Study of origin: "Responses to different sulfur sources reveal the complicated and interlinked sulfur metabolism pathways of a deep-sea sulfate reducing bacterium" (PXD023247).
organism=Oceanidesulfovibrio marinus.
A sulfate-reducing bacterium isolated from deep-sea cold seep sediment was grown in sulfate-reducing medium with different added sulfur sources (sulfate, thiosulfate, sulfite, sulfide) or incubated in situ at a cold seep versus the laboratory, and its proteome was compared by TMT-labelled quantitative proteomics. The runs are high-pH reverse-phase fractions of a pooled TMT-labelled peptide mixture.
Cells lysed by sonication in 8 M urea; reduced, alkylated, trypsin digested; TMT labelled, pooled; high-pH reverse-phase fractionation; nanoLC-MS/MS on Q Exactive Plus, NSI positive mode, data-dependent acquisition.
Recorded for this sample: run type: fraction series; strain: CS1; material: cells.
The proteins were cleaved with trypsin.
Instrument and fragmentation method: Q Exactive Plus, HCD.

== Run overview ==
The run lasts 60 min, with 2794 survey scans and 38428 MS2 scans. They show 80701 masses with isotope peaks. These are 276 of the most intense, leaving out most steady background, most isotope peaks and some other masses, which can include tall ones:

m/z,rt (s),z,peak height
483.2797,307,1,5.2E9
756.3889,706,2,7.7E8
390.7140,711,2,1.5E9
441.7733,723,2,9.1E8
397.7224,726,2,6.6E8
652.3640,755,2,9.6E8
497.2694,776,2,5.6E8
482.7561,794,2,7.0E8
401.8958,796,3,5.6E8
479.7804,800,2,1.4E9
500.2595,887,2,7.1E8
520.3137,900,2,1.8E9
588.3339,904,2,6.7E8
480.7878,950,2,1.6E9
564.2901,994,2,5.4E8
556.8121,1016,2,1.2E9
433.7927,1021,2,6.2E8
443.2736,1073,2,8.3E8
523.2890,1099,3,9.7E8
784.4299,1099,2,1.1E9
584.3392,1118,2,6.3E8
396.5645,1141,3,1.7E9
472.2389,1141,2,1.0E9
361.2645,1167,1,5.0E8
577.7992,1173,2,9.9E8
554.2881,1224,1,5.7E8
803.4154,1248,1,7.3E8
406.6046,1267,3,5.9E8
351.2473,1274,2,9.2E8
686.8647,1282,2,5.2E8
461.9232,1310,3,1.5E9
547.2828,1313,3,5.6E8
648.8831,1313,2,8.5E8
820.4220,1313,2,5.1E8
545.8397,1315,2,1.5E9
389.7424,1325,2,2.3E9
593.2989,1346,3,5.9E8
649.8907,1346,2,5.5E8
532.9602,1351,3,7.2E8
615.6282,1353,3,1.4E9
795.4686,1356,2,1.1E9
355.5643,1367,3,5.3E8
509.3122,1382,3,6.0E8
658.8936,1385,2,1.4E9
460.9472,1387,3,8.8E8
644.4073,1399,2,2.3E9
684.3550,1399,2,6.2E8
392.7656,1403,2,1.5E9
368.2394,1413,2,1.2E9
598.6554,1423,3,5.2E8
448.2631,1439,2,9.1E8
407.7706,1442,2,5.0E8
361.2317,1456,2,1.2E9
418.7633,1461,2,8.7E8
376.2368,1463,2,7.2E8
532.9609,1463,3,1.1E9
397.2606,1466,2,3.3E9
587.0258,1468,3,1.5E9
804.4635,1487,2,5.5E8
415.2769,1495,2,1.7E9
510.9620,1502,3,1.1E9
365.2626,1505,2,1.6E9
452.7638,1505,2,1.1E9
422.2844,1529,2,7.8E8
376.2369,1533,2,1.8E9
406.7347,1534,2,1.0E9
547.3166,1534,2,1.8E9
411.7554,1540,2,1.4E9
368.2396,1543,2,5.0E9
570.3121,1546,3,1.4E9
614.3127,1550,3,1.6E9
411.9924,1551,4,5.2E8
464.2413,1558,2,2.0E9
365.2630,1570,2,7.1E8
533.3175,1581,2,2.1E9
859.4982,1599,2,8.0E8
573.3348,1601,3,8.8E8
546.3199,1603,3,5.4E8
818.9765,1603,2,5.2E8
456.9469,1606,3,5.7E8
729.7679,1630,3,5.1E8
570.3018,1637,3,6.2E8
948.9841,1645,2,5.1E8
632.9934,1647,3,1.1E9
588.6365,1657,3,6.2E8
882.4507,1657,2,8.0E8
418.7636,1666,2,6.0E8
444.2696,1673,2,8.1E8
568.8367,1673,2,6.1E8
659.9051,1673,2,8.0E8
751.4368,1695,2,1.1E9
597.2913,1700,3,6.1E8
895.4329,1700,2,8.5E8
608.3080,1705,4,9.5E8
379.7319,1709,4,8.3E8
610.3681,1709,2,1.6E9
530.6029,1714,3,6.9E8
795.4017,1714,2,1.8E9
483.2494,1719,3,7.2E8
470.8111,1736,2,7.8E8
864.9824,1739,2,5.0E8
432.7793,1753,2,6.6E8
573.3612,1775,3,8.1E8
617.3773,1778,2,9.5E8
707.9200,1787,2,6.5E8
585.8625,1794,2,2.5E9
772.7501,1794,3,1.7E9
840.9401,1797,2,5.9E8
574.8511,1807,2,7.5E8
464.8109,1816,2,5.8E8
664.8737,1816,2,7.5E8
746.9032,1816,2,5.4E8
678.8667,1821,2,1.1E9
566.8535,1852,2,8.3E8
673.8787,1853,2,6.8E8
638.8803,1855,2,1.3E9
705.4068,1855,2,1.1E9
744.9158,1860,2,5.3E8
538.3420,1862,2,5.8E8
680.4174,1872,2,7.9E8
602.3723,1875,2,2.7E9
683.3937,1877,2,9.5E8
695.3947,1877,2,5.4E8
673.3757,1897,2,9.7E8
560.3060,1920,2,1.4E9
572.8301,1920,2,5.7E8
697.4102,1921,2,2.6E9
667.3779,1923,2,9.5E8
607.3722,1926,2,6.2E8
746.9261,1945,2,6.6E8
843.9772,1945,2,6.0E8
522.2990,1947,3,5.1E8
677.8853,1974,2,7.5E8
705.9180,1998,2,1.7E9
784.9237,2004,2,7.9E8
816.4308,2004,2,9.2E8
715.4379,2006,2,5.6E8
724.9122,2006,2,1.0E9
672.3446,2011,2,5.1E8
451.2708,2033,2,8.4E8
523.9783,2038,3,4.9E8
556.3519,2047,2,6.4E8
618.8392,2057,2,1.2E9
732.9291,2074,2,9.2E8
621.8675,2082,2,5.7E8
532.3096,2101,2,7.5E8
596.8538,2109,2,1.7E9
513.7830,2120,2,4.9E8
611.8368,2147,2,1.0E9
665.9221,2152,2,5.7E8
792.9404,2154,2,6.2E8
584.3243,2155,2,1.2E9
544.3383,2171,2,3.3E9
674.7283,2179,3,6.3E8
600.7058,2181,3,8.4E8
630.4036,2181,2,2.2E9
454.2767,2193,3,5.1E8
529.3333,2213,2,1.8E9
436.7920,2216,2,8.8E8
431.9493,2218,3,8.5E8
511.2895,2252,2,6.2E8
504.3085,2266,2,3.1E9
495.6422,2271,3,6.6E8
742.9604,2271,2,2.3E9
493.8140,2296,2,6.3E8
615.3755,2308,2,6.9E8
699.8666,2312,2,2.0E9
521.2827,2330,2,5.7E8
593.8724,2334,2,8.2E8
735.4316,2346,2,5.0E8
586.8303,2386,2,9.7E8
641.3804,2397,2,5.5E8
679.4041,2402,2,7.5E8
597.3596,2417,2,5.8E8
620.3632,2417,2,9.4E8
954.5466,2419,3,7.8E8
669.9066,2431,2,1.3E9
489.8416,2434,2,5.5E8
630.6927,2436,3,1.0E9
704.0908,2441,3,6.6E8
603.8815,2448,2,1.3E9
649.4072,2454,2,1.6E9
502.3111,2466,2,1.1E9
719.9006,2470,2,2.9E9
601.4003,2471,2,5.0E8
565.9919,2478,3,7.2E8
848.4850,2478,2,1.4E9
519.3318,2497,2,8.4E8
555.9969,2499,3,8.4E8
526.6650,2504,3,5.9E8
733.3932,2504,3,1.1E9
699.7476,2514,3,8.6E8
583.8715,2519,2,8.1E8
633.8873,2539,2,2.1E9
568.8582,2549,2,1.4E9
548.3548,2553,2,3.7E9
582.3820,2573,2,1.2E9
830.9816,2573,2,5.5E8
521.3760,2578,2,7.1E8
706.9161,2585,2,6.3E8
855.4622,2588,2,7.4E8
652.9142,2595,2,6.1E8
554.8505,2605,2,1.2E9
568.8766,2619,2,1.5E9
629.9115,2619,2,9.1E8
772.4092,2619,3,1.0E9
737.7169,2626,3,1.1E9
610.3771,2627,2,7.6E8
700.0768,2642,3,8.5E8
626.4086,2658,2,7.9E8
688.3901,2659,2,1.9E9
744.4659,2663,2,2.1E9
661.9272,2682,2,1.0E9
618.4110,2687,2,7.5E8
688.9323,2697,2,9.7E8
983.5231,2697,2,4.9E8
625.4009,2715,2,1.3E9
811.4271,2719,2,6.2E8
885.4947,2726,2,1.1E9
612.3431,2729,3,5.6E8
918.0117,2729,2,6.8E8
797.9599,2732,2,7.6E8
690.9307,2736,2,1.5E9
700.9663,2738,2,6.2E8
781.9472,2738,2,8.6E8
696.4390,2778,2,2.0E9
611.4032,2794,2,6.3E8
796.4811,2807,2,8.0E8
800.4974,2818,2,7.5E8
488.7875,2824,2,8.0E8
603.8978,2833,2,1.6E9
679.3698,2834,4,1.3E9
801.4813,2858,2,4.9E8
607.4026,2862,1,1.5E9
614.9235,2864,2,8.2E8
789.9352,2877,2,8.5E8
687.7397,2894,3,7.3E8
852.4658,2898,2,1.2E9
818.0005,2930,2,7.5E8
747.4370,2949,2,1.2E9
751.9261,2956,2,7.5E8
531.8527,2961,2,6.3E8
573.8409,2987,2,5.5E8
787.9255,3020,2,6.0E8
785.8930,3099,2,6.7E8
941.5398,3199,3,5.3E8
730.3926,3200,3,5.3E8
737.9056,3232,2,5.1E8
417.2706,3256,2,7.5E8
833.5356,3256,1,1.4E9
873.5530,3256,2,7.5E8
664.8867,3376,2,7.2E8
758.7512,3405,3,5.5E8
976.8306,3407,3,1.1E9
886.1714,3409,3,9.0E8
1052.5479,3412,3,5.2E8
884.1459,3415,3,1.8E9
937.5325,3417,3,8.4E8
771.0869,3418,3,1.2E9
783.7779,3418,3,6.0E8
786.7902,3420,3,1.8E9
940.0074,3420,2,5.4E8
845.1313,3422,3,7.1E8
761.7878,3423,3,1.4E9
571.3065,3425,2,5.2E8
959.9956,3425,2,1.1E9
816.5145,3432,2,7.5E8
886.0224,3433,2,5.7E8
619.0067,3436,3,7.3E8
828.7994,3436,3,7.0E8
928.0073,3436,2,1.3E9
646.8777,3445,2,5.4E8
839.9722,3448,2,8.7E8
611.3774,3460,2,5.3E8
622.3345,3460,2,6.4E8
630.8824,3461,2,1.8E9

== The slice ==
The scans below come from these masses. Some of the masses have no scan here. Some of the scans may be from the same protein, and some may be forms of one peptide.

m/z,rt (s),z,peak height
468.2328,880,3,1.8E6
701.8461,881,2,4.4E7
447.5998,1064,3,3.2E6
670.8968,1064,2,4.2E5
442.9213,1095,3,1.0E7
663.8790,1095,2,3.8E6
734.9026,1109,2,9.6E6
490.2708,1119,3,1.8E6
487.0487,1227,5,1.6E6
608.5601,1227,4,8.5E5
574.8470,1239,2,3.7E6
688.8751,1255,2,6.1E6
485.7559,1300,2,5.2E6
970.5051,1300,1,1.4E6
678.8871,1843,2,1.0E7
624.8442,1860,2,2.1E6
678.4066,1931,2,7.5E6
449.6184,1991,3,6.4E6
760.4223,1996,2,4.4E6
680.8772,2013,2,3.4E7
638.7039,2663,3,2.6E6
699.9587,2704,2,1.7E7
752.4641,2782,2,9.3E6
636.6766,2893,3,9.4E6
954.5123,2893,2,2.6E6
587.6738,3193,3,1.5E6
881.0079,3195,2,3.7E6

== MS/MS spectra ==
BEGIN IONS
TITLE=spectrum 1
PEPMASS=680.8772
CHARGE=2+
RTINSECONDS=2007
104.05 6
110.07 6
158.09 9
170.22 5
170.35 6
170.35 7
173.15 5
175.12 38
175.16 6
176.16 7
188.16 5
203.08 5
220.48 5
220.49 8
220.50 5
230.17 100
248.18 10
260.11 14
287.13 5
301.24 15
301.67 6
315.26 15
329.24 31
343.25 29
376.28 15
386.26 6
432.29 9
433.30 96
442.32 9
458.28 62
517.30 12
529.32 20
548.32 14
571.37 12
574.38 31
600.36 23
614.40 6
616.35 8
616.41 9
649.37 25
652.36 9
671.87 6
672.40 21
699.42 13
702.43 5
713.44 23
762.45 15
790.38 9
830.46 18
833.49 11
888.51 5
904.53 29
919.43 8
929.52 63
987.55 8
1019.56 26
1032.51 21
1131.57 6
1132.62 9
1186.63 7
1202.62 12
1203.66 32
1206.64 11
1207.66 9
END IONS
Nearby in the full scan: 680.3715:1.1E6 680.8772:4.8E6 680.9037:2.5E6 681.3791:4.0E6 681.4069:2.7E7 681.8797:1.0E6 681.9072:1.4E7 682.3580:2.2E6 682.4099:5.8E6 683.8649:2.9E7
Identified fragments:
* 175.12 = y_1 +R
* 790.38 = y_6
* 919.43 = y_7 +E
* 1032.51 = y_8 +L
* 329.24 = b_1 +(tmt)-V
* 442.32 = b_2 +L
* 571.37 = b_3 +E
* 699.42 = b_4 +Q
* 830.46 = b_5 +M
* 929.52 = b_6 +V
* 1186.63 = b_8 +QE
* 158.09 = y_1-NH3
* 287.13 = y_2-NH3
* 301.24 = a_1
* 671.87 = parent-H2O^2
* 104.05 = immonium M
* 230.17 = tag ion
First choice: (tmt)-VLEQMVQER (secure)
Protein: histidine kinase (DQK91_14385, A0A6P1ZDN6)
Another precursor seems to contribute: (tmt)-IDAALTDGK(tmt), 2+, precursor 681.41. Ions: y_1 376.28, y_2 433.30, b_2 458.28, b_3 529.32, y_3 548.32, b_4 600.36, y_4 649.37, b_5 713.44, y_5 762.45, y_6 833.49, y_7 904.53, y_8 1019.56

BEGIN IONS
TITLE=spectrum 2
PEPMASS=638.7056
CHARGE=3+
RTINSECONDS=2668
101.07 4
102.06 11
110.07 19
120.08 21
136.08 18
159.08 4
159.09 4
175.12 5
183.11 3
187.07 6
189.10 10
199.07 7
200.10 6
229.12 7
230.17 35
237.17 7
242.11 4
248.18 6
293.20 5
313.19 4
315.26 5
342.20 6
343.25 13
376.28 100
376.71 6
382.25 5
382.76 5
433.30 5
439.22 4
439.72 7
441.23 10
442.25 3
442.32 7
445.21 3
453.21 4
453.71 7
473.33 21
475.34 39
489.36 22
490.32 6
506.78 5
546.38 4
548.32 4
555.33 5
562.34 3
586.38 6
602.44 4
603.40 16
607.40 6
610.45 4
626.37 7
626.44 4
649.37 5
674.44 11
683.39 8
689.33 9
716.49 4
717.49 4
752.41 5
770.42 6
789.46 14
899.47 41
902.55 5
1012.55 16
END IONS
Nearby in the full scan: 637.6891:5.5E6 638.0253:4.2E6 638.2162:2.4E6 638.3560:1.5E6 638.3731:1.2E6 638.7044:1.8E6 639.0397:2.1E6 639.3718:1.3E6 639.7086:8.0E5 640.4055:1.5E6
Identified fragments:
* 376.28 = y_1 +K(tmt)
* 475.34 = y_2 +V
* 603.40 = y_3 +Q
* 674.44 = y_4 +A
* 789.46 = y_5 +D
* 902.55 = y_6 +L
* 442.25 = b_2 +(tmt)-PD
* 555.33 = b_3 +L
* 626.37 = b_4 +A
* 683.39 = b_5 +G
* 770.42 = b_6 +S
* 899.47 = b_7 +E
* 1012.55 = b_8 +I
* 586.38 = y_3-NH3
* 752.41 = b_6-H2O
* 159.08 = internal DA-CO
* 187.07 = internal DA
* 200.10 = internal AQ
* 229.12 = internal DL
* 342.20 = internal ILD
* 101.07 = immonium Q
* 102.06 = immonium E
* 230.17 = tag ion
First choice: (tmt)-PDLAGSEILDAQVK(tmt) (secure)
Protein: MBL fold metallo-hydrolase (E8L03_18580, A0ABX6NJG1)

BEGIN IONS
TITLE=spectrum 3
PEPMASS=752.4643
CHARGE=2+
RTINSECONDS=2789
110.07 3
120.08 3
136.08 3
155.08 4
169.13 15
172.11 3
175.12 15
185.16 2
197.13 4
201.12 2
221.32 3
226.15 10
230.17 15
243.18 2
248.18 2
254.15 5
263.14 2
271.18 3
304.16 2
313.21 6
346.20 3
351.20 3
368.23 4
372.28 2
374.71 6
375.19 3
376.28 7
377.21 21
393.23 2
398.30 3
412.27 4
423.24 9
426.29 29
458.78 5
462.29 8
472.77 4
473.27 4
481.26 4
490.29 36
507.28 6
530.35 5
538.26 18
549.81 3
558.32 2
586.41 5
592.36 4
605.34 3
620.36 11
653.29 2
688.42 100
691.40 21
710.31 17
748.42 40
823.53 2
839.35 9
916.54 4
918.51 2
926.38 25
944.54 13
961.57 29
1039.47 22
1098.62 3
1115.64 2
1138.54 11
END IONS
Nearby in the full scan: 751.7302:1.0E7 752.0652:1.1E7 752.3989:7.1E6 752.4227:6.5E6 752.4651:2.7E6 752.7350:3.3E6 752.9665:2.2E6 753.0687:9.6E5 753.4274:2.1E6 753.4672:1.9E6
Identified fragments: none made
First choice: none found

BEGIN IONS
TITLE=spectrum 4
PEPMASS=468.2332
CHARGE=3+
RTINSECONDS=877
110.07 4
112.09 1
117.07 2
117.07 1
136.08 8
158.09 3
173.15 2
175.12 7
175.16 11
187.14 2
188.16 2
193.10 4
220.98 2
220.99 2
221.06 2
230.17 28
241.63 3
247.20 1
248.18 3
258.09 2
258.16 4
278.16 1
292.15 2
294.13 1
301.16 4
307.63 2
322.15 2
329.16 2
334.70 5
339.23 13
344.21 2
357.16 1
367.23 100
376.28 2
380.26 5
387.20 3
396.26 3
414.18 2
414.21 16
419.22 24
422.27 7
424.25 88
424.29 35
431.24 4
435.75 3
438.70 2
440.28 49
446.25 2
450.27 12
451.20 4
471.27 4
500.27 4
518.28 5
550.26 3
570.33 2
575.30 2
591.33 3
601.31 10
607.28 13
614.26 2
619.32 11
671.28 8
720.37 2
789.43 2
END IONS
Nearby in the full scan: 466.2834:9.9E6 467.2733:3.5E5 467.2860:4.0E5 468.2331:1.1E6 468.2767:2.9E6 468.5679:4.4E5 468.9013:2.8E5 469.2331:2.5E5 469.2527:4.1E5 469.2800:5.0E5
Identified fragments:
* 175.12 = y_1 +R
* 322.15 = y_2 +M(ox)
* 451.20 = y_3 +E
* 614.26 = y_4 +Y
* 307.63 = y_4^2
* 671.28 = y_5 +G
* 344.21 = b_1 +(tmt)-N
* 431.24 = b_2 +S
* 518.28 = b_3 +S
* 619.32 = b_4 +T
* 789.43 = b_6 +LG
* 158.09 = y_1-NH3
* 258.16 = y_2-CH4SO
* 387.20 = y_3-CH4SO
* 550.26 = y_4-CH4SO
* 607.28 = y_5-CH4SO
* 720.37 = y_6-CH4SO
* 500.27 = b_3-H2O
* 601.31 = b_4-H2O
* 591.33 = a_4
* 112.09 = immonium R-NH3
* 136.08 = immonium Y
* 230.17 = tag ion
First choice: (tmt)-NSSTLGYEM(ox)R (secure)
Protein: MBL fold metallo-hydrolase (E8L03_18580, A0ABX6NJG1)

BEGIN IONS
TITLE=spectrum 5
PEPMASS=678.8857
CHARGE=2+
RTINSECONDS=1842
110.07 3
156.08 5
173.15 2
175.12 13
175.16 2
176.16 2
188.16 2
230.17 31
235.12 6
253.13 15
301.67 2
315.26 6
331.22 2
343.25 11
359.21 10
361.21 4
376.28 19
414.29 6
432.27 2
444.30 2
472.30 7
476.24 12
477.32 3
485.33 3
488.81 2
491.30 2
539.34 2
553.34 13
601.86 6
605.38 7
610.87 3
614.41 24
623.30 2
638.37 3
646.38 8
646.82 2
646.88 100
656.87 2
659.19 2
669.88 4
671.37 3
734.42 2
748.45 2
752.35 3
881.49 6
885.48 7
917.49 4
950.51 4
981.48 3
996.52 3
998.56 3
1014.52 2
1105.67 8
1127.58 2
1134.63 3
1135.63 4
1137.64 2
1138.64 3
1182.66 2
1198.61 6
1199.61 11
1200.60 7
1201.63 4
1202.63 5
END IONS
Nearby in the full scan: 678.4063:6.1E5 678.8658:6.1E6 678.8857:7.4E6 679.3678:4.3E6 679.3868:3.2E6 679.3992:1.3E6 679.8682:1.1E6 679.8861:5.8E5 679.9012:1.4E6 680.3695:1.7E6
Identified fragments:
* 175.12 = y_1 +R
* 885.48 = y_8
* 998.56 = y_9 +L
* 359.21 = b_1 +(tmt)-E
* 472.30 = b_2 +L
* 1182.66 = b_9
* 331.22 = a_1
* 444.30 = a_2
* 669.88 = parent-H2O^2
* 230.17 = tag ion
First choice: (tmt)-ELPQTVIGDR (probable)
Protein: histidine kinase (DQK91_14385, A0A6P1ZDN6)
Another precursor seems to contribute: (tmt)-MDFEGATK(tmt), 2+, precursor 678.87. Ions: y_1 376.28, b_2 476.24, y_2 477.32, y_4 605.38, b_3 623.30, y_5 734.42, b_4 752.35, y_6 881.49, y_7 996.52

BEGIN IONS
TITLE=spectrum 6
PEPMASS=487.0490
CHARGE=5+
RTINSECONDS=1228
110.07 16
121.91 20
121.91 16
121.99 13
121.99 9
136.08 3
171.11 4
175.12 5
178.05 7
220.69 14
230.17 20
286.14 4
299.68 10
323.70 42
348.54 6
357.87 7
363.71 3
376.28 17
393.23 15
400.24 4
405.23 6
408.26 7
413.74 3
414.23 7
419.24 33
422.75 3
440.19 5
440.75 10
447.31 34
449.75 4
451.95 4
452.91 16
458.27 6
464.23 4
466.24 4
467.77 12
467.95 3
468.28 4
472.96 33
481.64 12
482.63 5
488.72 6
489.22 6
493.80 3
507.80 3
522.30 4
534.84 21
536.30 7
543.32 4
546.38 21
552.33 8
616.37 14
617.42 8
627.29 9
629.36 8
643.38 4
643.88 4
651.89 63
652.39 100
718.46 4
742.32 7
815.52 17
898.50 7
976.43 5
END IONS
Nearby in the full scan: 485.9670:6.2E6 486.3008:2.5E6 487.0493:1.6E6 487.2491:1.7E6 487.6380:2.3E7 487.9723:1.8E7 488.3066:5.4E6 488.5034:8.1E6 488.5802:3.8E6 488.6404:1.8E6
Identified fragments:
* 175.12 = y_1 +R
* 464.23 = y_4 +GTM
* 627.29 = y_5 +Y
* 742.32 = y_6 +D
* 440.19 = y_7^2 +H
* 976.43 = y_8 +P
* 488.72 = y_8^2
* 299.68 = b_3^2 +(tmt)-RPD
* 419.24 = b_6^2 +APA
* 467.77 = b_7^2 +P
* 536.30 = b_8^2 +H
* 357.87 = b_8^3
* 452.91 = b_11^3 +VAD
* 110.07 = immonium H
* 136.08 = immonium Y
* 230.17 = tag ion
* 489.22 = y_8^2 iso1
First choice: (tmt)-RPDAPAPHVADVPHDYGTMR (secure)
Protein: L-serine dehydratase (E8L03_00365, A0ABX6NAT9)
Another precursor seems to contribute: (tmt)-YPRPTAVAK(tmt), 3+, precursor 487.64. Ions: y_1 376.28, y_2 447.31, y_3 546.38, y_4 617.42, y_5 718.46, y_6 815.52

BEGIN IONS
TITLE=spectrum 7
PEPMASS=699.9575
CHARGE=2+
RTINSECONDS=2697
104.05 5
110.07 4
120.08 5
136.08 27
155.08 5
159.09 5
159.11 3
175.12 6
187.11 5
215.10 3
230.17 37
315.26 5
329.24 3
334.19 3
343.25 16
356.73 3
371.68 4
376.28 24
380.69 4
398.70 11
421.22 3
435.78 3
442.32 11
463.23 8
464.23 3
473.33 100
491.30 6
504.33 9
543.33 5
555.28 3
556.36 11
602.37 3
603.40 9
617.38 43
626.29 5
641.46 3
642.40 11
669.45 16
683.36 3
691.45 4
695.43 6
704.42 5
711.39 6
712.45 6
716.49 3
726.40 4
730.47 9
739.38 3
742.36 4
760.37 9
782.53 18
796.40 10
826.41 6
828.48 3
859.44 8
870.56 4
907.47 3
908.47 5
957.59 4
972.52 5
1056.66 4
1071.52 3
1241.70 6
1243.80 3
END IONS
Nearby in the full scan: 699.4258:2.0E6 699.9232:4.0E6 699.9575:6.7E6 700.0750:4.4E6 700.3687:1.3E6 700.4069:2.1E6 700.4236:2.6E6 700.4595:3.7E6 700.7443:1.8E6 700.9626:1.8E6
Identified fragments:
* 376.28 = y_1 +K(tmt)
* 617.38 = y_4 +PGS
* 730.47 = y_5 +I
* 957.59 = y_7 +NI
* 1056.66 = y_8 +V
* 343.25 = b_1 +(tmt)-L
* 442.32 = b_2 +V
* 556.36 = b_3 +N
* 669.45 = b_4 +I
* 782.53 = b_5 +I
* 712.45 = y_5-H2O
* 356.73 = y_5-H2O^2
* 315.26 = a_1
* 641.46 = a_4
* 691.45 = parent-NH3^2
* 230.17 = tag ion
First choice: (tmt)-LVNIIPGSK(tmt) (secure)
Protein: 3-phosphoshikimate 1-carboxyvinyltransferase (E8L03_09665, A0ABX6NGL2)
Another precursor seems to contribute: (tmt)-EAIVWATNNPGIVQK(tmt), 3+, precursor 700.07. Ions: y_2 504.33, b_3 543.33, y_3 603.40, b_4 642.40, y_4 716.49, b_5 828.48, y_6 870.56

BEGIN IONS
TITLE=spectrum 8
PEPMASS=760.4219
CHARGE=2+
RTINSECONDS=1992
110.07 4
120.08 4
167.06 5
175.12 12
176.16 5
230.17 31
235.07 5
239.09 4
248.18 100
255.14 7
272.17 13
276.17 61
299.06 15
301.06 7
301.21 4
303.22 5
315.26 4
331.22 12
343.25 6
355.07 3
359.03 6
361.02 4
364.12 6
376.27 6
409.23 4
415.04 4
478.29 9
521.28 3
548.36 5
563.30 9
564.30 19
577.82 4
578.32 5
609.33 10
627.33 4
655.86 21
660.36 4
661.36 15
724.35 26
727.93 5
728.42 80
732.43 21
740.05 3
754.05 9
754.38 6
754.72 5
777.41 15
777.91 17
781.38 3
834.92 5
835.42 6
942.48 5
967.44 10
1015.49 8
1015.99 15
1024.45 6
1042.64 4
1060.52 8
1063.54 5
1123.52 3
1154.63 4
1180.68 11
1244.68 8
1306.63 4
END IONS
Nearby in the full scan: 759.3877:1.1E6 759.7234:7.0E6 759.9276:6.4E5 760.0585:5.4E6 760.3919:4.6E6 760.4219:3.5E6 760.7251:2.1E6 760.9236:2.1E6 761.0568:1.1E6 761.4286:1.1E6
Identified fragments:
* 175.12 = y_1 +R
* 276.17 = y_2 +T
* 343.25 = b_1 +(tmt)-L
* 1244.68 = b_10
* 942.48 = y_9-NH3
* 1180.68 = b_10-CH4SO
* 315.26 = a_1
* 728.42 = parent-CH4SO^2
* 230.17 = tag ion
First choice: (tmt)-LM(ox)AEGAVVIDTR (probable)
Protein: MBL fold metallo-hydrolase (E8L03_18580, A0ABX6NJG1)

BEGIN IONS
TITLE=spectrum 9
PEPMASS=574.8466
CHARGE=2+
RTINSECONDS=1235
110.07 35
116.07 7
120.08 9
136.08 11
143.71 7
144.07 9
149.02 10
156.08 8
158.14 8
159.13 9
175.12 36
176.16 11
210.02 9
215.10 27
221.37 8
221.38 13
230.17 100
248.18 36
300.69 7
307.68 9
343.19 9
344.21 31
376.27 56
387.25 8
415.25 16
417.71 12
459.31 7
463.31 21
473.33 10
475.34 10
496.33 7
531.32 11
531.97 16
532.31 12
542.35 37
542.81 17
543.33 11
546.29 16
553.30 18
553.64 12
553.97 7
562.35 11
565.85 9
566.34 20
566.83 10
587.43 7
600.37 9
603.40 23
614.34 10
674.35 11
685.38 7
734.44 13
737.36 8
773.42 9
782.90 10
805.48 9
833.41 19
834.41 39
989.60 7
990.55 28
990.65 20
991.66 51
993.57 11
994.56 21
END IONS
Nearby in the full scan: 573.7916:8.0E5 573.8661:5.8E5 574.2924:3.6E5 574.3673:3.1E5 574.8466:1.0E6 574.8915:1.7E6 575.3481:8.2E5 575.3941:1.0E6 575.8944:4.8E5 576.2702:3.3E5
Identified fragments:
* 376.27 = y_1 +K(tmt)
* 475.34 = y_2 +V
* 603.40 = y_4 +GA
* 734.44 = y_5 +M
* 805.48 = y_6 +A
* 344.21 = b_1 +(tmt)-N
* 415.25 = b_2 +A
* 546.29 = b_3 +M
* 674.35 = b_5 +GA
* 773.42 = b_6 +V
* 387.25 = a_2
* 566.34 = parent-NH3^2
* 230.17 = tag ion
First choice: (tmt)-NAMGAVK(tmt) (secure)
Protein: L-serine dehydratase (E8L03_00365, A0ABX6NAT9)

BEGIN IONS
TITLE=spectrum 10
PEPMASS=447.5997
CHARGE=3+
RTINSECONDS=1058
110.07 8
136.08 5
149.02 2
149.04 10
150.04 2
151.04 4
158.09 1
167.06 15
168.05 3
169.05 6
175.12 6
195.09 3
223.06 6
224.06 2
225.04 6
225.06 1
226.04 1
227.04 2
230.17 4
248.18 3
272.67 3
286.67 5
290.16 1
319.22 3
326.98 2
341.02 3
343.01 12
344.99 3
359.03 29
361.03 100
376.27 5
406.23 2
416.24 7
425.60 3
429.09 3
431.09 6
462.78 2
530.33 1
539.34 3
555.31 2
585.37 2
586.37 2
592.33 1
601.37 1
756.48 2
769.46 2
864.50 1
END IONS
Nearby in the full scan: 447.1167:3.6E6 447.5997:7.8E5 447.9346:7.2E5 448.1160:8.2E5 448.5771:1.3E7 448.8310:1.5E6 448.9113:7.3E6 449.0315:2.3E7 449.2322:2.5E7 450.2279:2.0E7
Identified fragments:
* 175.12 = y_1 +R
* 530.33 = y_4 +IIE
* 601.37 = y_5 +A
* 769.46 = y_7 +PA
* 286.67 = b_3^2 +(tmt)-RGE
* 406.23 = b_6^2 +PAA
* 462.78 = b_7^2 +I
* 158.09 = y_1-NH3
* 555.31 = b_3-NH3
* 230.17 = tag ion
First choice: (tmt)-RGEPAAIIER (probable)
Protein: FAD-dependent monooxygenase (DQK91_21200, A0A6P1Z9W1)

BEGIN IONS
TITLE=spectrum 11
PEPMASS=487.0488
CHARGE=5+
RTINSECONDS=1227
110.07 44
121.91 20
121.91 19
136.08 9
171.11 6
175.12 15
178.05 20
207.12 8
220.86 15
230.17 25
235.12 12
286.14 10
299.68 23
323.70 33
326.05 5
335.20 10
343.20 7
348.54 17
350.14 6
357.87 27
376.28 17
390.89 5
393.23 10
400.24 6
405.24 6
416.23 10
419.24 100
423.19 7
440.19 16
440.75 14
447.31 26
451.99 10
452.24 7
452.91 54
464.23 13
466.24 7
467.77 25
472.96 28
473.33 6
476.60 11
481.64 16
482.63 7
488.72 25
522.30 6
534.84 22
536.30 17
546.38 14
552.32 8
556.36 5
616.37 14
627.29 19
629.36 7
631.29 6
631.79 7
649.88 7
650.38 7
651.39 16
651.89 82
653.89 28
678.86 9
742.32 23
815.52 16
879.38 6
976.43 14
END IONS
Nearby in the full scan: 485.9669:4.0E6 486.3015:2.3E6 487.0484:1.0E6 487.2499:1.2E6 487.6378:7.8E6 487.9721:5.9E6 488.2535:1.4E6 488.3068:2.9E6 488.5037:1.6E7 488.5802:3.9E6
The same precursor as scan 6 and at about the same time. Shared peaks include scan 6's b_11^3, y_1, y_4, y_5, y_6, y_7^2, y_8 and y_8^2.
Identified fragments:
* 175.12 = y_1 +R
* 464.23 = y_4 +GTM
* 627.29 = y_5 +Y
* 742.32 = y_6 +D
* 879.38 = y_7 +H
* 440.19 = y_7^2
* 976.43 = y_8 +P
* 488.72 = y_8^2
* 631.29 = y_11^2 +ADV
* 299.68 = b_3^2 +(tmt)-RPD
* 335.20 = b_4^2 +A
* 419.24 = b_6^2 +PA
* 467.77 = b_7^2 +P
* 536.30 = b_8^2 +H
* 357.87 = b_8^3
* 390.89 = b_9^3 +V
* 678.86 = b_11^2 +AD
* 452.91 = b_11^3
* 171.11 = internal VA
* 207.12 = internal PH-CO
* 235.12 = internal PH
* 286.14 = internal VAD
* 350.14 = internal PHD
* 110.07 = immonium H
* 136.08 = immonium Y
* 230.17 = tag ion
* 631.79 = y_11^2 iso1
First choice: (tmt)-RPDAPAPHVADVPHDYGTMR (secure)
Protein: L-serine dehydratase (E8L03_00365, A0ABX6NAT9)

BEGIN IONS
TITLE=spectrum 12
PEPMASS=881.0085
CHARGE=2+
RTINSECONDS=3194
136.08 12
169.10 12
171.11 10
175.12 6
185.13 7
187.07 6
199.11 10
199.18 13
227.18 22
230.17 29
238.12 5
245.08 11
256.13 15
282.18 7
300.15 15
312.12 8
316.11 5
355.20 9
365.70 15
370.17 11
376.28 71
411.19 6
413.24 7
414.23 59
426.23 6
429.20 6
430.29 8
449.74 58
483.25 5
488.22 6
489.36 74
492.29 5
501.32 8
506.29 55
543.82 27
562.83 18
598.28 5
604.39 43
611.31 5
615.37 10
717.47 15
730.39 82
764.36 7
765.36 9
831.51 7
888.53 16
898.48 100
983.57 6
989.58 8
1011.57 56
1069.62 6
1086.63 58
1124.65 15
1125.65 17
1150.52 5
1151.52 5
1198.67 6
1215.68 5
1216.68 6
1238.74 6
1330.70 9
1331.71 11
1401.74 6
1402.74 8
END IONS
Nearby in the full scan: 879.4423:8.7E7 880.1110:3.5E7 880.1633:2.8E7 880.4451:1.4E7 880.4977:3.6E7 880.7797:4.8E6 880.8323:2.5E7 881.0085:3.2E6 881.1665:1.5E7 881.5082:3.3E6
Identified fragments:
* 376.28 = y_1 +K(tmt)
* 430.29 = a_2
* 230.17 = tag ion
First choice: (tmt)-VEELLNDITEK(tmt) (uncertain)
Protein: Polyhydroxyalkanoate synthesis regulator phasin (DQK91_20565, A0A6P1ZA79), if the peptide is right

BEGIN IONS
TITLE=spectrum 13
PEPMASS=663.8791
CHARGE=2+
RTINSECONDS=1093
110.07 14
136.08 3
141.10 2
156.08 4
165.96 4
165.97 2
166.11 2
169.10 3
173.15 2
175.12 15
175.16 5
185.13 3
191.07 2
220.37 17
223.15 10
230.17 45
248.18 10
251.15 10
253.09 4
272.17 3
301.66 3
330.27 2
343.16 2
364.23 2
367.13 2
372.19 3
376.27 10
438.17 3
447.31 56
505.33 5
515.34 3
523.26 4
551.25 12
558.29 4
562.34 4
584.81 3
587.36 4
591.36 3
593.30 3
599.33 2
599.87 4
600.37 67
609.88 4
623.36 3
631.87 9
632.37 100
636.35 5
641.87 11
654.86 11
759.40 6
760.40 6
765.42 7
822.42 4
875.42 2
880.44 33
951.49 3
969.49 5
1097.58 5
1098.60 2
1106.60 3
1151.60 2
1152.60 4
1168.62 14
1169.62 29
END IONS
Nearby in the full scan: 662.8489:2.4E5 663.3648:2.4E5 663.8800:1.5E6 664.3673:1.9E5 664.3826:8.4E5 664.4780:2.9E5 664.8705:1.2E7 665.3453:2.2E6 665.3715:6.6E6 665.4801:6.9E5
Identified fragments:
* 376.27 = y_1 +K(tmt)
* 447.31 = y_2 +A
* 562.34 = y_3 +D
* 822.42 = y_5 +ME
* 969.49 = y_6 +F
* 505.33 = b_2 +K(tmt)F
* 765.42 = b_4 +ME
* 880.44 = b_5 +D
* 951.49 = b_6 +A
* 330.27 = a_1
* 230.17 = tag ion
First choice: K(tmt)FMEDAK(tmt) (uncertain)
Protein: Polyhydroxyalkanoate synthesis regulator phasin (DQK91_20565, A0A6P1ZA79), if the peptide is right

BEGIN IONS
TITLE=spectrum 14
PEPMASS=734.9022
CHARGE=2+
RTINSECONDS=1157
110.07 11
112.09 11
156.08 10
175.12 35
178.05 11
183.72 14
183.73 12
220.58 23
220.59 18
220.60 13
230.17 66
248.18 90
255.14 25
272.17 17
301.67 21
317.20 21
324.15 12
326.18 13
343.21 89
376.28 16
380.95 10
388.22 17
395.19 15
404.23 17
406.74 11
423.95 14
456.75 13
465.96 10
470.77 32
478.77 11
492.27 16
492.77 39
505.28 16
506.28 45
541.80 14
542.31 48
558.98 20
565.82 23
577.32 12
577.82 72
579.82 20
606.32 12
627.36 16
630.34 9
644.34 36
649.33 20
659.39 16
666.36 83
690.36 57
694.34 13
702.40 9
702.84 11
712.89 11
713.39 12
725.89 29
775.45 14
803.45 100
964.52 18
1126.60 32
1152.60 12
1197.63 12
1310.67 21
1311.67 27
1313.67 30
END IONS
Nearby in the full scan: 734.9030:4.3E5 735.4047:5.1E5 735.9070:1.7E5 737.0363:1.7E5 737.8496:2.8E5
Identified fragments:
* 175.12 = y_1 +R
* 272.17 = y_2 +P
* 343.21 = y_3 +A
* 666.36 = y_6 +PPE
* 964.52 = y_9 +GQL
* 1152.60 = y_11 +ST
* 317.20 = b_1 +(tmt)-S
* 404.23 = b_2 +S
* 505.28 = b_3 +T
* 690.36 = b_5 +GQ
* 803.45 = b_6 +L
* 1126.60 = b_9 +PPE
* 1197.63 = b_10 +A
* 255.14 = y_2-NH3
* 326.18 = y_3-NH3
* 649.33 = y_6-NH3
* 775.45 = a_6
* 725.89 = parent-H2O^2
* 324.15 = internal PPE
* 395.19 = internal PPEA
* 112.09 = immonium R-NH3
* 230.17 = tag ion
First choice: (tmt)-SSTGQLPPEAPR (secure)
Protein: 3-phosphoshikimate 1-carboxyvinyltransferase (E8L03_09665, A0ABX6NGL2)

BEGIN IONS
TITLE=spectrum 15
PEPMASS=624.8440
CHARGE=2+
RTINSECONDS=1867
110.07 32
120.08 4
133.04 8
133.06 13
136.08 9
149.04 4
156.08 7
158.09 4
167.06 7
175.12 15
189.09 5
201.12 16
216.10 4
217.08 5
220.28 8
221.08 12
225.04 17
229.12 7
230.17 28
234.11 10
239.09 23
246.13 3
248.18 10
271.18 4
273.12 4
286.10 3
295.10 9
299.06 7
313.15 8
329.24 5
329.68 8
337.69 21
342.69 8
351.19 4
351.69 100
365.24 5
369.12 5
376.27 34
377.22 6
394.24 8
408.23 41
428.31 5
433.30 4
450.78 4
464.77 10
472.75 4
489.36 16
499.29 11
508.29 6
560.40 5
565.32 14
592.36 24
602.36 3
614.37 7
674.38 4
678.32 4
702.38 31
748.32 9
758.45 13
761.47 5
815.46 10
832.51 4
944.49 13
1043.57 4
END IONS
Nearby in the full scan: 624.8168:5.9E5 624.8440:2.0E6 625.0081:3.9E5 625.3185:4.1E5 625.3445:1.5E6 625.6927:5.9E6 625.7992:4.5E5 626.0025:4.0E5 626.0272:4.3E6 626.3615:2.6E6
Identified fragments:
* 133.06 = y_1 +N
* 234.11 = y_2 +T
* 342.69 = y_6^2
* 565.32 = b_3 +(tmt)-SFT
* 702.38 = b_4 +H
* 351.69 = b_4^2
* 815.46 = b_5 +I
* 408.23 = b_5^2
* 464.77 = b_6^2 +I
* 508.29 = b_7^2 +S
* 216.10 = y_2-H2O
* 217.08 = y_2-NH3
* 499.29 = b_7-H2O^2
* 674.38 = a_4
* 189.09 = internal ST
* 201.12 = internal IS
* 110.07 = immonium H
* 120.08 = immonium F
* 230.17 = tag ion
First choice: (tmt)-SFTHIISTN (secure)
Protein: MBL fold metallo-hydrolase (E8L03_18580, A0ABX6NJG1)

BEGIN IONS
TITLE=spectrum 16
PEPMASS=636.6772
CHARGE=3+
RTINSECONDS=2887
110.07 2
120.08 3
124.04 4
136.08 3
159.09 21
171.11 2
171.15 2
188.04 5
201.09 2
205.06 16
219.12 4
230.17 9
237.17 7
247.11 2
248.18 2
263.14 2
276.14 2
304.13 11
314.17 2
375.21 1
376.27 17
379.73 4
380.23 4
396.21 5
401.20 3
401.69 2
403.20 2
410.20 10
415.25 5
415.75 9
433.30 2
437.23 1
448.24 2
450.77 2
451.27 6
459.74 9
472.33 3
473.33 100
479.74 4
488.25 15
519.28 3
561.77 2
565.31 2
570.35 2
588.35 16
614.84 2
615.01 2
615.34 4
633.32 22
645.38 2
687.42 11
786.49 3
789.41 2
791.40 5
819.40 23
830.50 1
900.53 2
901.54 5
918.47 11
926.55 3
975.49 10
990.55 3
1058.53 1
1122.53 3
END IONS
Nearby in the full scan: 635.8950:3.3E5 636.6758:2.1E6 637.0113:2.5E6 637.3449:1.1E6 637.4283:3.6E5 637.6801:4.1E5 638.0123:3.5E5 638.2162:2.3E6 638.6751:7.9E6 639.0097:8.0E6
Identified fragments:
* 376.27 = y_1 +K(tmt)
* 473.33 = y_2 +P
* 237.17 = y_2^2
* 588.35 = y_3 +D
* 687.42 = y_4 +V
* 786.49 = y_5 +V
* 990.55 = y_7 +GM(ox)
* 448.24 = b_2 +(tmt)-SM
* 519.28 = b_3 +A
* 633.32 = b_4 +N
* 819.40 = b_5 +W
* 918.47 = b_6 +V
* 975.49 = b_7 +G
* 1122.53 = b_8 +M(ox)
* 570.35 = y_3-H2O
* 926.55 = y_7-CH4SO
* 1058.53 = b_8-CH4SO
* 791.40 = a_5
* 615.34 = parent-CH4SO^3
* 205.06 = internal GM(ox)
* 219.12 = internal M(ox)V-CO
* 247.11 = internal M(ox)V
* 304.13 = internal VGM(ox)
* 314.17 = internal VVD
* 403.20 = internal VGM(ox)V
* 159.09 = immonium W
* 230.17 = tag ion
First choice: (tmt)-SMANWVGM(ox)VVDPK(tmt) (secure)
Protein: MBL fold metallo-hydrolase (E8L03_18580, A0ABX6NJG1)

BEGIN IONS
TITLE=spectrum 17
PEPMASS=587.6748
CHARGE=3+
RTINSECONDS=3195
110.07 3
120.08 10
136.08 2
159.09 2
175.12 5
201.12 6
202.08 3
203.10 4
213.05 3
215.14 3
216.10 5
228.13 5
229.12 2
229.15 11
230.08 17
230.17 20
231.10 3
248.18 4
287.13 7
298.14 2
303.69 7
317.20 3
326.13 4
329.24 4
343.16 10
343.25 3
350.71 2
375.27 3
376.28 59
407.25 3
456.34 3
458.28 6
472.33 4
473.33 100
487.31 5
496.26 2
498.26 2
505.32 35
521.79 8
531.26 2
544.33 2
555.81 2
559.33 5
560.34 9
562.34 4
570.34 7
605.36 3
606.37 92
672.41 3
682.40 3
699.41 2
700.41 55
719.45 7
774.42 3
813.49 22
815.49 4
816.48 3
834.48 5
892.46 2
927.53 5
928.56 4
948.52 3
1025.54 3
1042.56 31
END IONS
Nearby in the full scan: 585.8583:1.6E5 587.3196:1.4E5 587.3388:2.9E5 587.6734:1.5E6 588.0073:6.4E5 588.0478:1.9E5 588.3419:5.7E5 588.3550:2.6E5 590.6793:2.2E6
Identified fragments:
* 376.28 = y_1 +K(tmt)
* 505.32 = y_2 +E
* 606.37 = y_3 +T
* 303.69 = y_3^2
* 719.45 = y_4 +I
* 834.48 = y_5 +D
* 948.52 = y_6 +N
* 329.24 = b_1 +(tmt)-V
* 458.28 = b_2 +E
* 700.41 = b_4 +EL
* 813.49 = b_5 +L
* 927.53 = b_6 +N
* 1042.56 = b_7 +D
* 487.31 = y_2-H2O
* 682.40 = b_4-H2O
* 1025.54 = b_7-NH3
* 559.33 = a_3
* 672.41 = a_4
* 201.12 = internal DI-CO
* 202.08 = internal ND-CO
* 203.10 = internal TE-CO
* 215.14 = internal IT
* 228.13 = internal LN
* 229.12 = internal DI
* 230.08 = internal ND
* 231.10 = internal TE
* 343.16 = internal LND
* 230.17 = tag ion
First choice: (tmt)-VEELLNDITEK(tmt) (secure)
Protein: Polyhydroxyalkanoate synthesis regulator phasin (DQK91_20565, A0A6P1ZA79)

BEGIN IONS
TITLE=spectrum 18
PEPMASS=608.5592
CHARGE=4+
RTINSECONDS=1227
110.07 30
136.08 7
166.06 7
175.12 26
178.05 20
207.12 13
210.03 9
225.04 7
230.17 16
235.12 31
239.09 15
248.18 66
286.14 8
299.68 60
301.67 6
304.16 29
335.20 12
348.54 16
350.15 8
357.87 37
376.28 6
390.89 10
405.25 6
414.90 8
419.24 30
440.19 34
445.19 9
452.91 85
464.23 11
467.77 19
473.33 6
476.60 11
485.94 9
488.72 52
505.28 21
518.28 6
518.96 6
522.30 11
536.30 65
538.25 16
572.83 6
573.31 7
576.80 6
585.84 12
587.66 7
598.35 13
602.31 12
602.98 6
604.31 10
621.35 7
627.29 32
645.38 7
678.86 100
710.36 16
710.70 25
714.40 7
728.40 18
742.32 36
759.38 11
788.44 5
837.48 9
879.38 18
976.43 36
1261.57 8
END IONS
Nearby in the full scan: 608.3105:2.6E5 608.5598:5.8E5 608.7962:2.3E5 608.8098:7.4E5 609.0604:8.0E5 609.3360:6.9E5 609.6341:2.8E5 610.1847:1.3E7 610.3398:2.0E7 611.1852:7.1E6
The same neutral mass as scan 11, in a different charge state and at about the same time. The peaks in common include scan 11's y_1, y_4, y_5, y_6, y_7, y_7^2, y_8 and y_8^2.
Identified fragments:
* 175.12 = y_1 +R
* 464.23 = y_4 +GTM
* 627.29 = y_5 +Y
* 742.32 = y_6 +D
* 879.38 = y_7 +H
* 440.19 = y_7^2
* 976.43 = y_8 +P
* 488.72 = y_8^2
* 538.25 = y_9^2 +V
* 1261.57 = y_11 +AD
* 598.35 = b_3 +(tmt)-RPD
* 299.68 = b_3^2
* 335.20 = b_4^2 +A
* 837.48 = b_6 +PA
* 419.24 = b_6^2
* 467.77 = b_7^2 +P
* 536.30 = b_8^2 +H
* 357.87 = b_8^3
* 585.84 = b_9^2 +V
* 390.89 = b_9^3
* 621.35 = b_10^2 +A
* 678.86 = b_11^2 +D
* 452.91 = b_11^3
* 728.40 = b_12^2 +V
* 485.94 = b_12^3
* 518.28 = b_13^3 +P
* 602.31 = b_15^3 +HD
* 207.12 = internal PH-CO
* 235.12 = internal PH
* 286.14 = internal VAD
* 350.15 = internal PHD
* 573.31 = internal PAPHVA
* 110.07 = immonium H
* 136.08 = immonium Y
* 230.17 = tag ion
First choice: (tmt)-RPDAPAPHVADVPHDYGTMR (secure)
Protein: L-serine dehydratase (E8L03_00365, A0ABX6NAT9)

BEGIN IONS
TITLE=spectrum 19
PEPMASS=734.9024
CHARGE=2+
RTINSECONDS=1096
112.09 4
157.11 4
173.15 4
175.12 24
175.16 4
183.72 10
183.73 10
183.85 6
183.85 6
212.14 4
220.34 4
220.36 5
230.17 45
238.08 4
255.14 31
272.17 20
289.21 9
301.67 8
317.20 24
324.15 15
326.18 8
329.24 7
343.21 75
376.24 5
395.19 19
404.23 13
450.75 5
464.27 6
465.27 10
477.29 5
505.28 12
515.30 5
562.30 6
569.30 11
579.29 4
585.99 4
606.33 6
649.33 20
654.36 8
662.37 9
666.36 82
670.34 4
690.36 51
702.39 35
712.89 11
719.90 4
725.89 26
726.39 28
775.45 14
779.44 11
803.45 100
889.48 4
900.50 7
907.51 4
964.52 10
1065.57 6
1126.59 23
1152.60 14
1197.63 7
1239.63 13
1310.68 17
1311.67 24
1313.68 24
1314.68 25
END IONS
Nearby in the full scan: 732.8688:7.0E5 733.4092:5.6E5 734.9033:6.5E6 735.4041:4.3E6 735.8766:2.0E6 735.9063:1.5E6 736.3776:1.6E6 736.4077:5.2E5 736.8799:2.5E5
Same precursor as scan 14. Shared peaks include that scan's b_9, b_10, y_1, y_2, y_3, y_6, y_9 and y_11.
Identified fragments:
* 175.12 = y_1 +R
* 272.17 = y_2 +P
* 343.21 = y_3 +A
* 569.30 = y_5 +PE
* 666.36 = y_6 +P
* 779.44 = y_7 +L
* 964.52 = y_9 +GQ
* 1065.57 = y_10 +T
* 1152.60 = y_11 +S
* 317.20 = b_1 +(tmt)-S
* 404.23 = b_2 +S
* 505.28 = b_3 +T
* 562.30 = b_4 +G
* 690.36 = b_5 +Q
* 803.45 = b_6 +L
* 900.50 = b_7 +P
* 1126.59 = b_9 +PE
* 1197.63 = b_10 +A
* 157.11 = y_1-H2O
* 255.14 = y_2-NH3
* 326.18 = y_3-NH3
* 649.33 = y_6-NH3
* 889.48 = y_8-H2O
* 289.21 = a_1
* 376.24 = a_2
* 477.29 = a_3
* 662.37 = a_5
* 775.45 = a_6
* 725.89 = parent-H2O^2
* 726.39 = parent-NH3^2
* 324.15 = internal PPE
* 395.19 = internal PPEA
* 112.09 = immonium R-NH3
* 230.17 = tag ion
First choice: (tmt)-SSTGQLPPEAPR (secure)
Protein: 3-phosphoshikimate 1-carboxyvinyltransferase (E8L03_09665, A0ABX6NGL2)

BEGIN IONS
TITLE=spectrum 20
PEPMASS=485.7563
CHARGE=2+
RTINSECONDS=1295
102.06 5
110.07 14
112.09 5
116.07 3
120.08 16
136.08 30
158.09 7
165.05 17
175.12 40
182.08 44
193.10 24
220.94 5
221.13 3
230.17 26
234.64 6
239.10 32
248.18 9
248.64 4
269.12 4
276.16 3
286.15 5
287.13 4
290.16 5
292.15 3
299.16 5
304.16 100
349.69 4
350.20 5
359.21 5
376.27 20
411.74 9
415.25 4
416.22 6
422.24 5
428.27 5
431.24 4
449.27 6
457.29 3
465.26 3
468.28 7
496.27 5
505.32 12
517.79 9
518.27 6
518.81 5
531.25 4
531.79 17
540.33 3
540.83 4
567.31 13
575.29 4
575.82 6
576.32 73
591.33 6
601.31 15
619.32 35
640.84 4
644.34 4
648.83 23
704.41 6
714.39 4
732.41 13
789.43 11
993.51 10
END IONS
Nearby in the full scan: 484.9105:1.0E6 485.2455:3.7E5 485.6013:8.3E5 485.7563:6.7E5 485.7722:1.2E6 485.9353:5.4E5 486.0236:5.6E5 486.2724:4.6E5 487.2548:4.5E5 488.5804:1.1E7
Compared with scan 4, the neutral mass is about 432.18 Da lighter. Shared peaks include that scan's b_2, b_3, b_4 and b_6. Shifted by that mass: that scan's y_4 to 182.08 (y_1 here), y_5 to 239.10 (y_2 here).
Identified fragments:
* 182.08 = y_1 +Y
* 239.10 = y_2 +G
* 431.24 = b_2 +(tmt)-NS
* 518.27 = b_3 +S
* 619.32 = b_4 +T
* 732.41 = b_5 +L
* 789.43 = b_6 +G
* 601.31 = b_4-H2O
* 714.39 = b_5-H2O
* 591.33 = a_4
* 704.41 = a_5
* 136.08 = immonium Y
* 230.17 = tag ion
First choice: (tmt)-NSSTLGY (probable)
Protein: MBL fold metallo-hydrolase (E8L03_18580, A0ABX6NJG1)

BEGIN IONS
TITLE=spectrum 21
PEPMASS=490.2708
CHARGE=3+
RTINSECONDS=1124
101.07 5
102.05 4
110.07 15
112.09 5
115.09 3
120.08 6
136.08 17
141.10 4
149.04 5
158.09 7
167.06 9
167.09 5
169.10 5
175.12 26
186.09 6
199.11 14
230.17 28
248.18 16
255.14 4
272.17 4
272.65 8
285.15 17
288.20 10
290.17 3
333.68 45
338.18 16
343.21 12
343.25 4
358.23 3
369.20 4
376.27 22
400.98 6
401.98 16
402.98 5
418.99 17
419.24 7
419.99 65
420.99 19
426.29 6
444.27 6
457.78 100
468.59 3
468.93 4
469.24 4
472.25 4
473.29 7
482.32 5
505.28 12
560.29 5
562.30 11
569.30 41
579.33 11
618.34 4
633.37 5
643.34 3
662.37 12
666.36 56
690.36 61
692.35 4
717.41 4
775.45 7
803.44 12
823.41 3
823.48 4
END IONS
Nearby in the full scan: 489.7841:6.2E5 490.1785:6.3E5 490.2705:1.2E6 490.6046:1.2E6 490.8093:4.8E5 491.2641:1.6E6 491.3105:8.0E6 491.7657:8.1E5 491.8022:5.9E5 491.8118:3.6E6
Same neutral mass as scan 19, at another charge and at about the same time. Recurring here: scan 19's b_4, b_5, b_6, y_1, y_2, y_3, y_5 and y_6.
Identified fragments:
* 175.12 = y_1 +R
* 272.17 = y_2 +P
* 343.21 = y_3 +A
* 472.25 = y_4 +E
* 569.30 = y_5 +P
* 285.15 = y_5^2
* 666.36 = y_6 +P
* 333.68 = y_6^2
* 505.28 = b_3 +(tmt)-SST
* 562.30 = b_4 +G
* 690.36 = b_5 +Q
* 803.44 = b_6 +L
* 158.09 = y_1-NH3
* 255.14 = y_2-NH3
* 662.37 = a_5
* 775.45 = a_6
* 101.07 = immonium Q
* 102.05 = immonium E
* 112.09 = immonium R-NH3
* 230.17 = tag ion
First choice: (tmt)-SSTGQLPPEAPR (secure)
Protein: 3-phosphoshikimate 1-carboxyvinyltransferase (E8L03_09665, A0ABX6NGL2)

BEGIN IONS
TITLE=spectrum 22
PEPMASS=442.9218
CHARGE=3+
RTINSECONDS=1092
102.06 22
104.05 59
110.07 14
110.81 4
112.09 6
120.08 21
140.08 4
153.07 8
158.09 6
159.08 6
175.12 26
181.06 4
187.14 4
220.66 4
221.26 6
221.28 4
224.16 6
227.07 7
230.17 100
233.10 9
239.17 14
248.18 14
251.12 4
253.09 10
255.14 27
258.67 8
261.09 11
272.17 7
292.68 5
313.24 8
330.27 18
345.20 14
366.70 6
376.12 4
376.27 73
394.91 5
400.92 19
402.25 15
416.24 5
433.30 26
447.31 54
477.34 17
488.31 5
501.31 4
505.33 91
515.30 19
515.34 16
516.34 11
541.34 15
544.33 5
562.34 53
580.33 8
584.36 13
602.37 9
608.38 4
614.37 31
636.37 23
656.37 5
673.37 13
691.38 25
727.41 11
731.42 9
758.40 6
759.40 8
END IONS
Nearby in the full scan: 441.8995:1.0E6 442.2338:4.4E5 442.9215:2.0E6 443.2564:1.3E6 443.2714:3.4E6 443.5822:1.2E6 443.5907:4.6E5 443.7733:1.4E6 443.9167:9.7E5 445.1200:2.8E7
Identified fragments:
* 376.27 = y_1 +K(tmt)
* 447.31 = y_2 +A
* 224.16 = y_2^2
* 562.34 = y_3 +D
* 691.38 = y_4 +E
* 505.33 = b_2 +K(tmt)F
* 636.37 = b_3 +M
* 544.33 = y_3-H2O
* 673.37 = y_4-H2O
* 488.31 = b_2-NH3
* 330.27 = a_1
* 477.34 = a_2
* 608.38 = a_3
* 233.10 = internal ME-CO
* 261.09 = internal ME
* 376.12 = internal MED
* 102.06 = immonium E
* 104.05 = immonium M
* 120.08 = immonium F
* 230.17 = tag ion
First choice: K(tmt)FMEDAK(tmt) (favoured)
Protein: Polyhydroxyalkanoate synthesis regulator phasin (DQK91_20565, A0A6P1ZA79), if the peptide is right

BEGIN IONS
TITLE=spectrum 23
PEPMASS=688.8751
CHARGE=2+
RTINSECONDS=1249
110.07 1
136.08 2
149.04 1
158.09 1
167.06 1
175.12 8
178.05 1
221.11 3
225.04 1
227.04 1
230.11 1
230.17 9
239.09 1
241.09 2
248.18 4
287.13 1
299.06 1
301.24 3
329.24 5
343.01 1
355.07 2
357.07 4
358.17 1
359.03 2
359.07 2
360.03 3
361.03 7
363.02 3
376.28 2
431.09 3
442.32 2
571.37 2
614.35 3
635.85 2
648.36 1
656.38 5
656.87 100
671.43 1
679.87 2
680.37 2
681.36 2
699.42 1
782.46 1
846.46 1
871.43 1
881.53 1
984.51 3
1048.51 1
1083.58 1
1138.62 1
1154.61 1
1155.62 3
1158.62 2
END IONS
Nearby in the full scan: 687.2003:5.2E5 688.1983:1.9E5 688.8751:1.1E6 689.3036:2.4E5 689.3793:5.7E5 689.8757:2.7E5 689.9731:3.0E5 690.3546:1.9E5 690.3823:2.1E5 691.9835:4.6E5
Relative to scan 1, this peptide measures about 16.00 Da heavier. The peaks in common include scan 1's b_1, b_2, b_3, b_4 and y_1. Shifted by that mass: scan 1's b_5 to 846.46, y_8 to 1048.51.
Identified fragments:
* 175.12 = y_1 +R
* 1048.51 = y_8
* 329.24 = b_1 +(tmt)-V
* 442.32 = b_2 +L
* 571.37 = b_3 +E
* 699.42 = b_4 +Q
* 846.46 = b_5 +M(ox)
* 158.09 = y_1-NH3
* 287.13 = y_2-NH3
* 871.43 = y_7-CH4SO
* 984.51 = y_8-CH4SO
* 782.46 = b_5-CH4SO
* 881.53 = b_6-CH4SO
* 1138.62 = b_8-CH4SO
* 301.24 = a_1
* 671.43 = a_4
* 656.87 = parent-CH4SO^2
* 679.87 = parent-H2O^2
* 230.17 = tag ion
* 680.37 = parent-H2O^2 iso1
First choice: (tmt)-VLEQM(ox)VQER (probable)
Protein: histidine kinase (DQK91_14385, A0A6P1ZDN6)

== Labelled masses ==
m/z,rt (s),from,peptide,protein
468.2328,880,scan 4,(tmt)-NSSTLGYEM(ox)R,MBL fold metallo-hydrolase (A0ABX6NJG1)
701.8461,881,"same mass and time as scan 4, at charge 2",(tmt)-NSSTLGYEM(ox)R,MBL fold metallo-hydrolase (A0ABX6NJG1)
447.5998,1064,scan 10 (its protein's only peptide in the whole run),(tmt)-RGEPAAIIER,FAD-dependent monooxygenase (A0A6P1Z9W1) (rests on one peptide)
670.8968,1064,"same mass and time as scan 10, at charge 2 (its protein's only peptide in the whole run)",(tmt)-RGEPAAIIER,FAD-dependent monooxygenase (A0A6P1Z9W1) (rests on one peptide)
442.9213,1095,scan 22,K(tmt)FMEDAK(tmt) (uncertain),"Polyhydroxyalkanoate synthesis regulator phasin (A0A6P1ZA79), if the peptide is right"
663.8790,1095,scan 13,K(tmt)FMEDAK(tmt) (only a guess),"Polyhydroxyalkanoate synthesis regulator phasin (A0A6P1ZA79), if the peptide is right"
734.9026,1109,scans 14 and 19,(tmt)-SSTGQLPPEAPR,3-phosphoshikimate 1-carboxyvinyltransferase (A0ABX6NGL2)
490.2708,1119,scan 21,(tmt)-SSTGQLPPEAPR,3-phosphoshikimate 1-carboxyvinyltransferase (A0ABX6NGL2)
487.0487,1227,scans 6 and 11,(tmt)-RPDAPAPHVADVPHDYGTMR,L-serine dehydratase (A0ABX6NAT9)
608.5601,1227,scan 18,(tmt)-RPDAPAPHVADVPHDYGTMR,L-serine dehydratase (A0ABX6NAT9)
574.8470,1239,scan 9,(tmt)-NAMGAVK(tmt),L-serine dehydratase (A0ABX6NAT9)
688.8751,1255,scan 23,(tmt)-VLEQM(ox)VQER,histidine kinase (A0A6P1ZDN6)
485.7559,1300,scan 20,(tmt)-NSSTLGY,MBL fold metallo-hydrolase (A0ABX6NJG1)
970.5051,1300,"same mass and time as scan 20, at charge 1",(tmt)-NSSTLGY,MBL fold metallo-hydrolase (A0ABX6NJG1)
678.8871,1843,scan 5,(tmt)-ELPQTVIGDR,histidine kinase (A0A6P1ZDN6)
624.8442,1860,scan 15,(tmt)-SFTHIISTN,MBL fold metallo-hydrolase (A0ABX6NJG1)
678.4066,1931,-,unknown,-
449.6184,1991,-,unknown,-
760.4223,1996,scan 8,(tmt)-LM(ox)AEGAVVIDTR,MBL fold metallo-hydrolase (A0ABX6NJG1)
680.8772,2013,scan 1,(tmt)-VLEQMVQER,histidine kinase (A0A6P1ZDN6)
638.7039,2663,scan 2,(tmt)-PDLAGSEILDAQVK(tmt),MBL fold metallo-hydrolase (A0ABX6NJG1)
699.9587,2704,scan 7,(tmt)-LVNIIPGSK(tmt),3-phosphoshikimate 1-carboxyvinyltransferase (A0ABX6NGL2)
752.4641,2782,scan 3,unknown,-
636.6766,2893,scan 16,(tmt)-SMANWVGM(ox)VVDPK(tmt),MBL fold metallo-hydrolase (A0ABX6NJG1)
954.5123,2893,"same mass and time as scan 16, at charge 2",(tmt)-SMANWVGM(ox)VVDPK(tmt),MBL fold metallo-hydrolase (A0ABX6NJG1)
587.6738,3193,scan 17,(tmt)-VEELLNDITEK(tmt),Polyhydroxyalkanoate synthesis regulator phasin (A0A6P1ZA79)
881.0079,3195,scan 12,(tmt)-VEELLNDITEK(tmt) (uncertain),"Polyhydroxyalkanoate synthesis regulator phasin (A0A6P1ZA79), if the peptide is right"

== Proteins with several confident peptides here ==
- Scans 1, 5 and 23: 2 peptides of histidine kinase (DQK91_14385, A0A6P1ZDN6). These scans cover residues 131-139 and 261-270 of its 403 residues.
- Scans 2, 4, 8, 15, 16 and 20: 6 peptides of MBL fold metallo-hydrolase (E8L03_18580, A0ABX6NJG1). These scans cover residues 147-160, 197-206, 233-241, 265-276 and 297-309 of its 462 residues.
- Scans 6, 9, 11 and 18: 2 peptides of L-serine dehydratase (E8L03_00365, A0ABX6NAT9). These scans cover residues 159-178 and 398-404 of its 457 residues.
- Scans 7, 14, 19 and 21: 2 peptides of 3-phosphoshikimate 1-carboxyvinyltransferase (E8L03_09665, A0ABX6NGL2). These scans cover residues 241-249 and 403-414 of its 562 residues.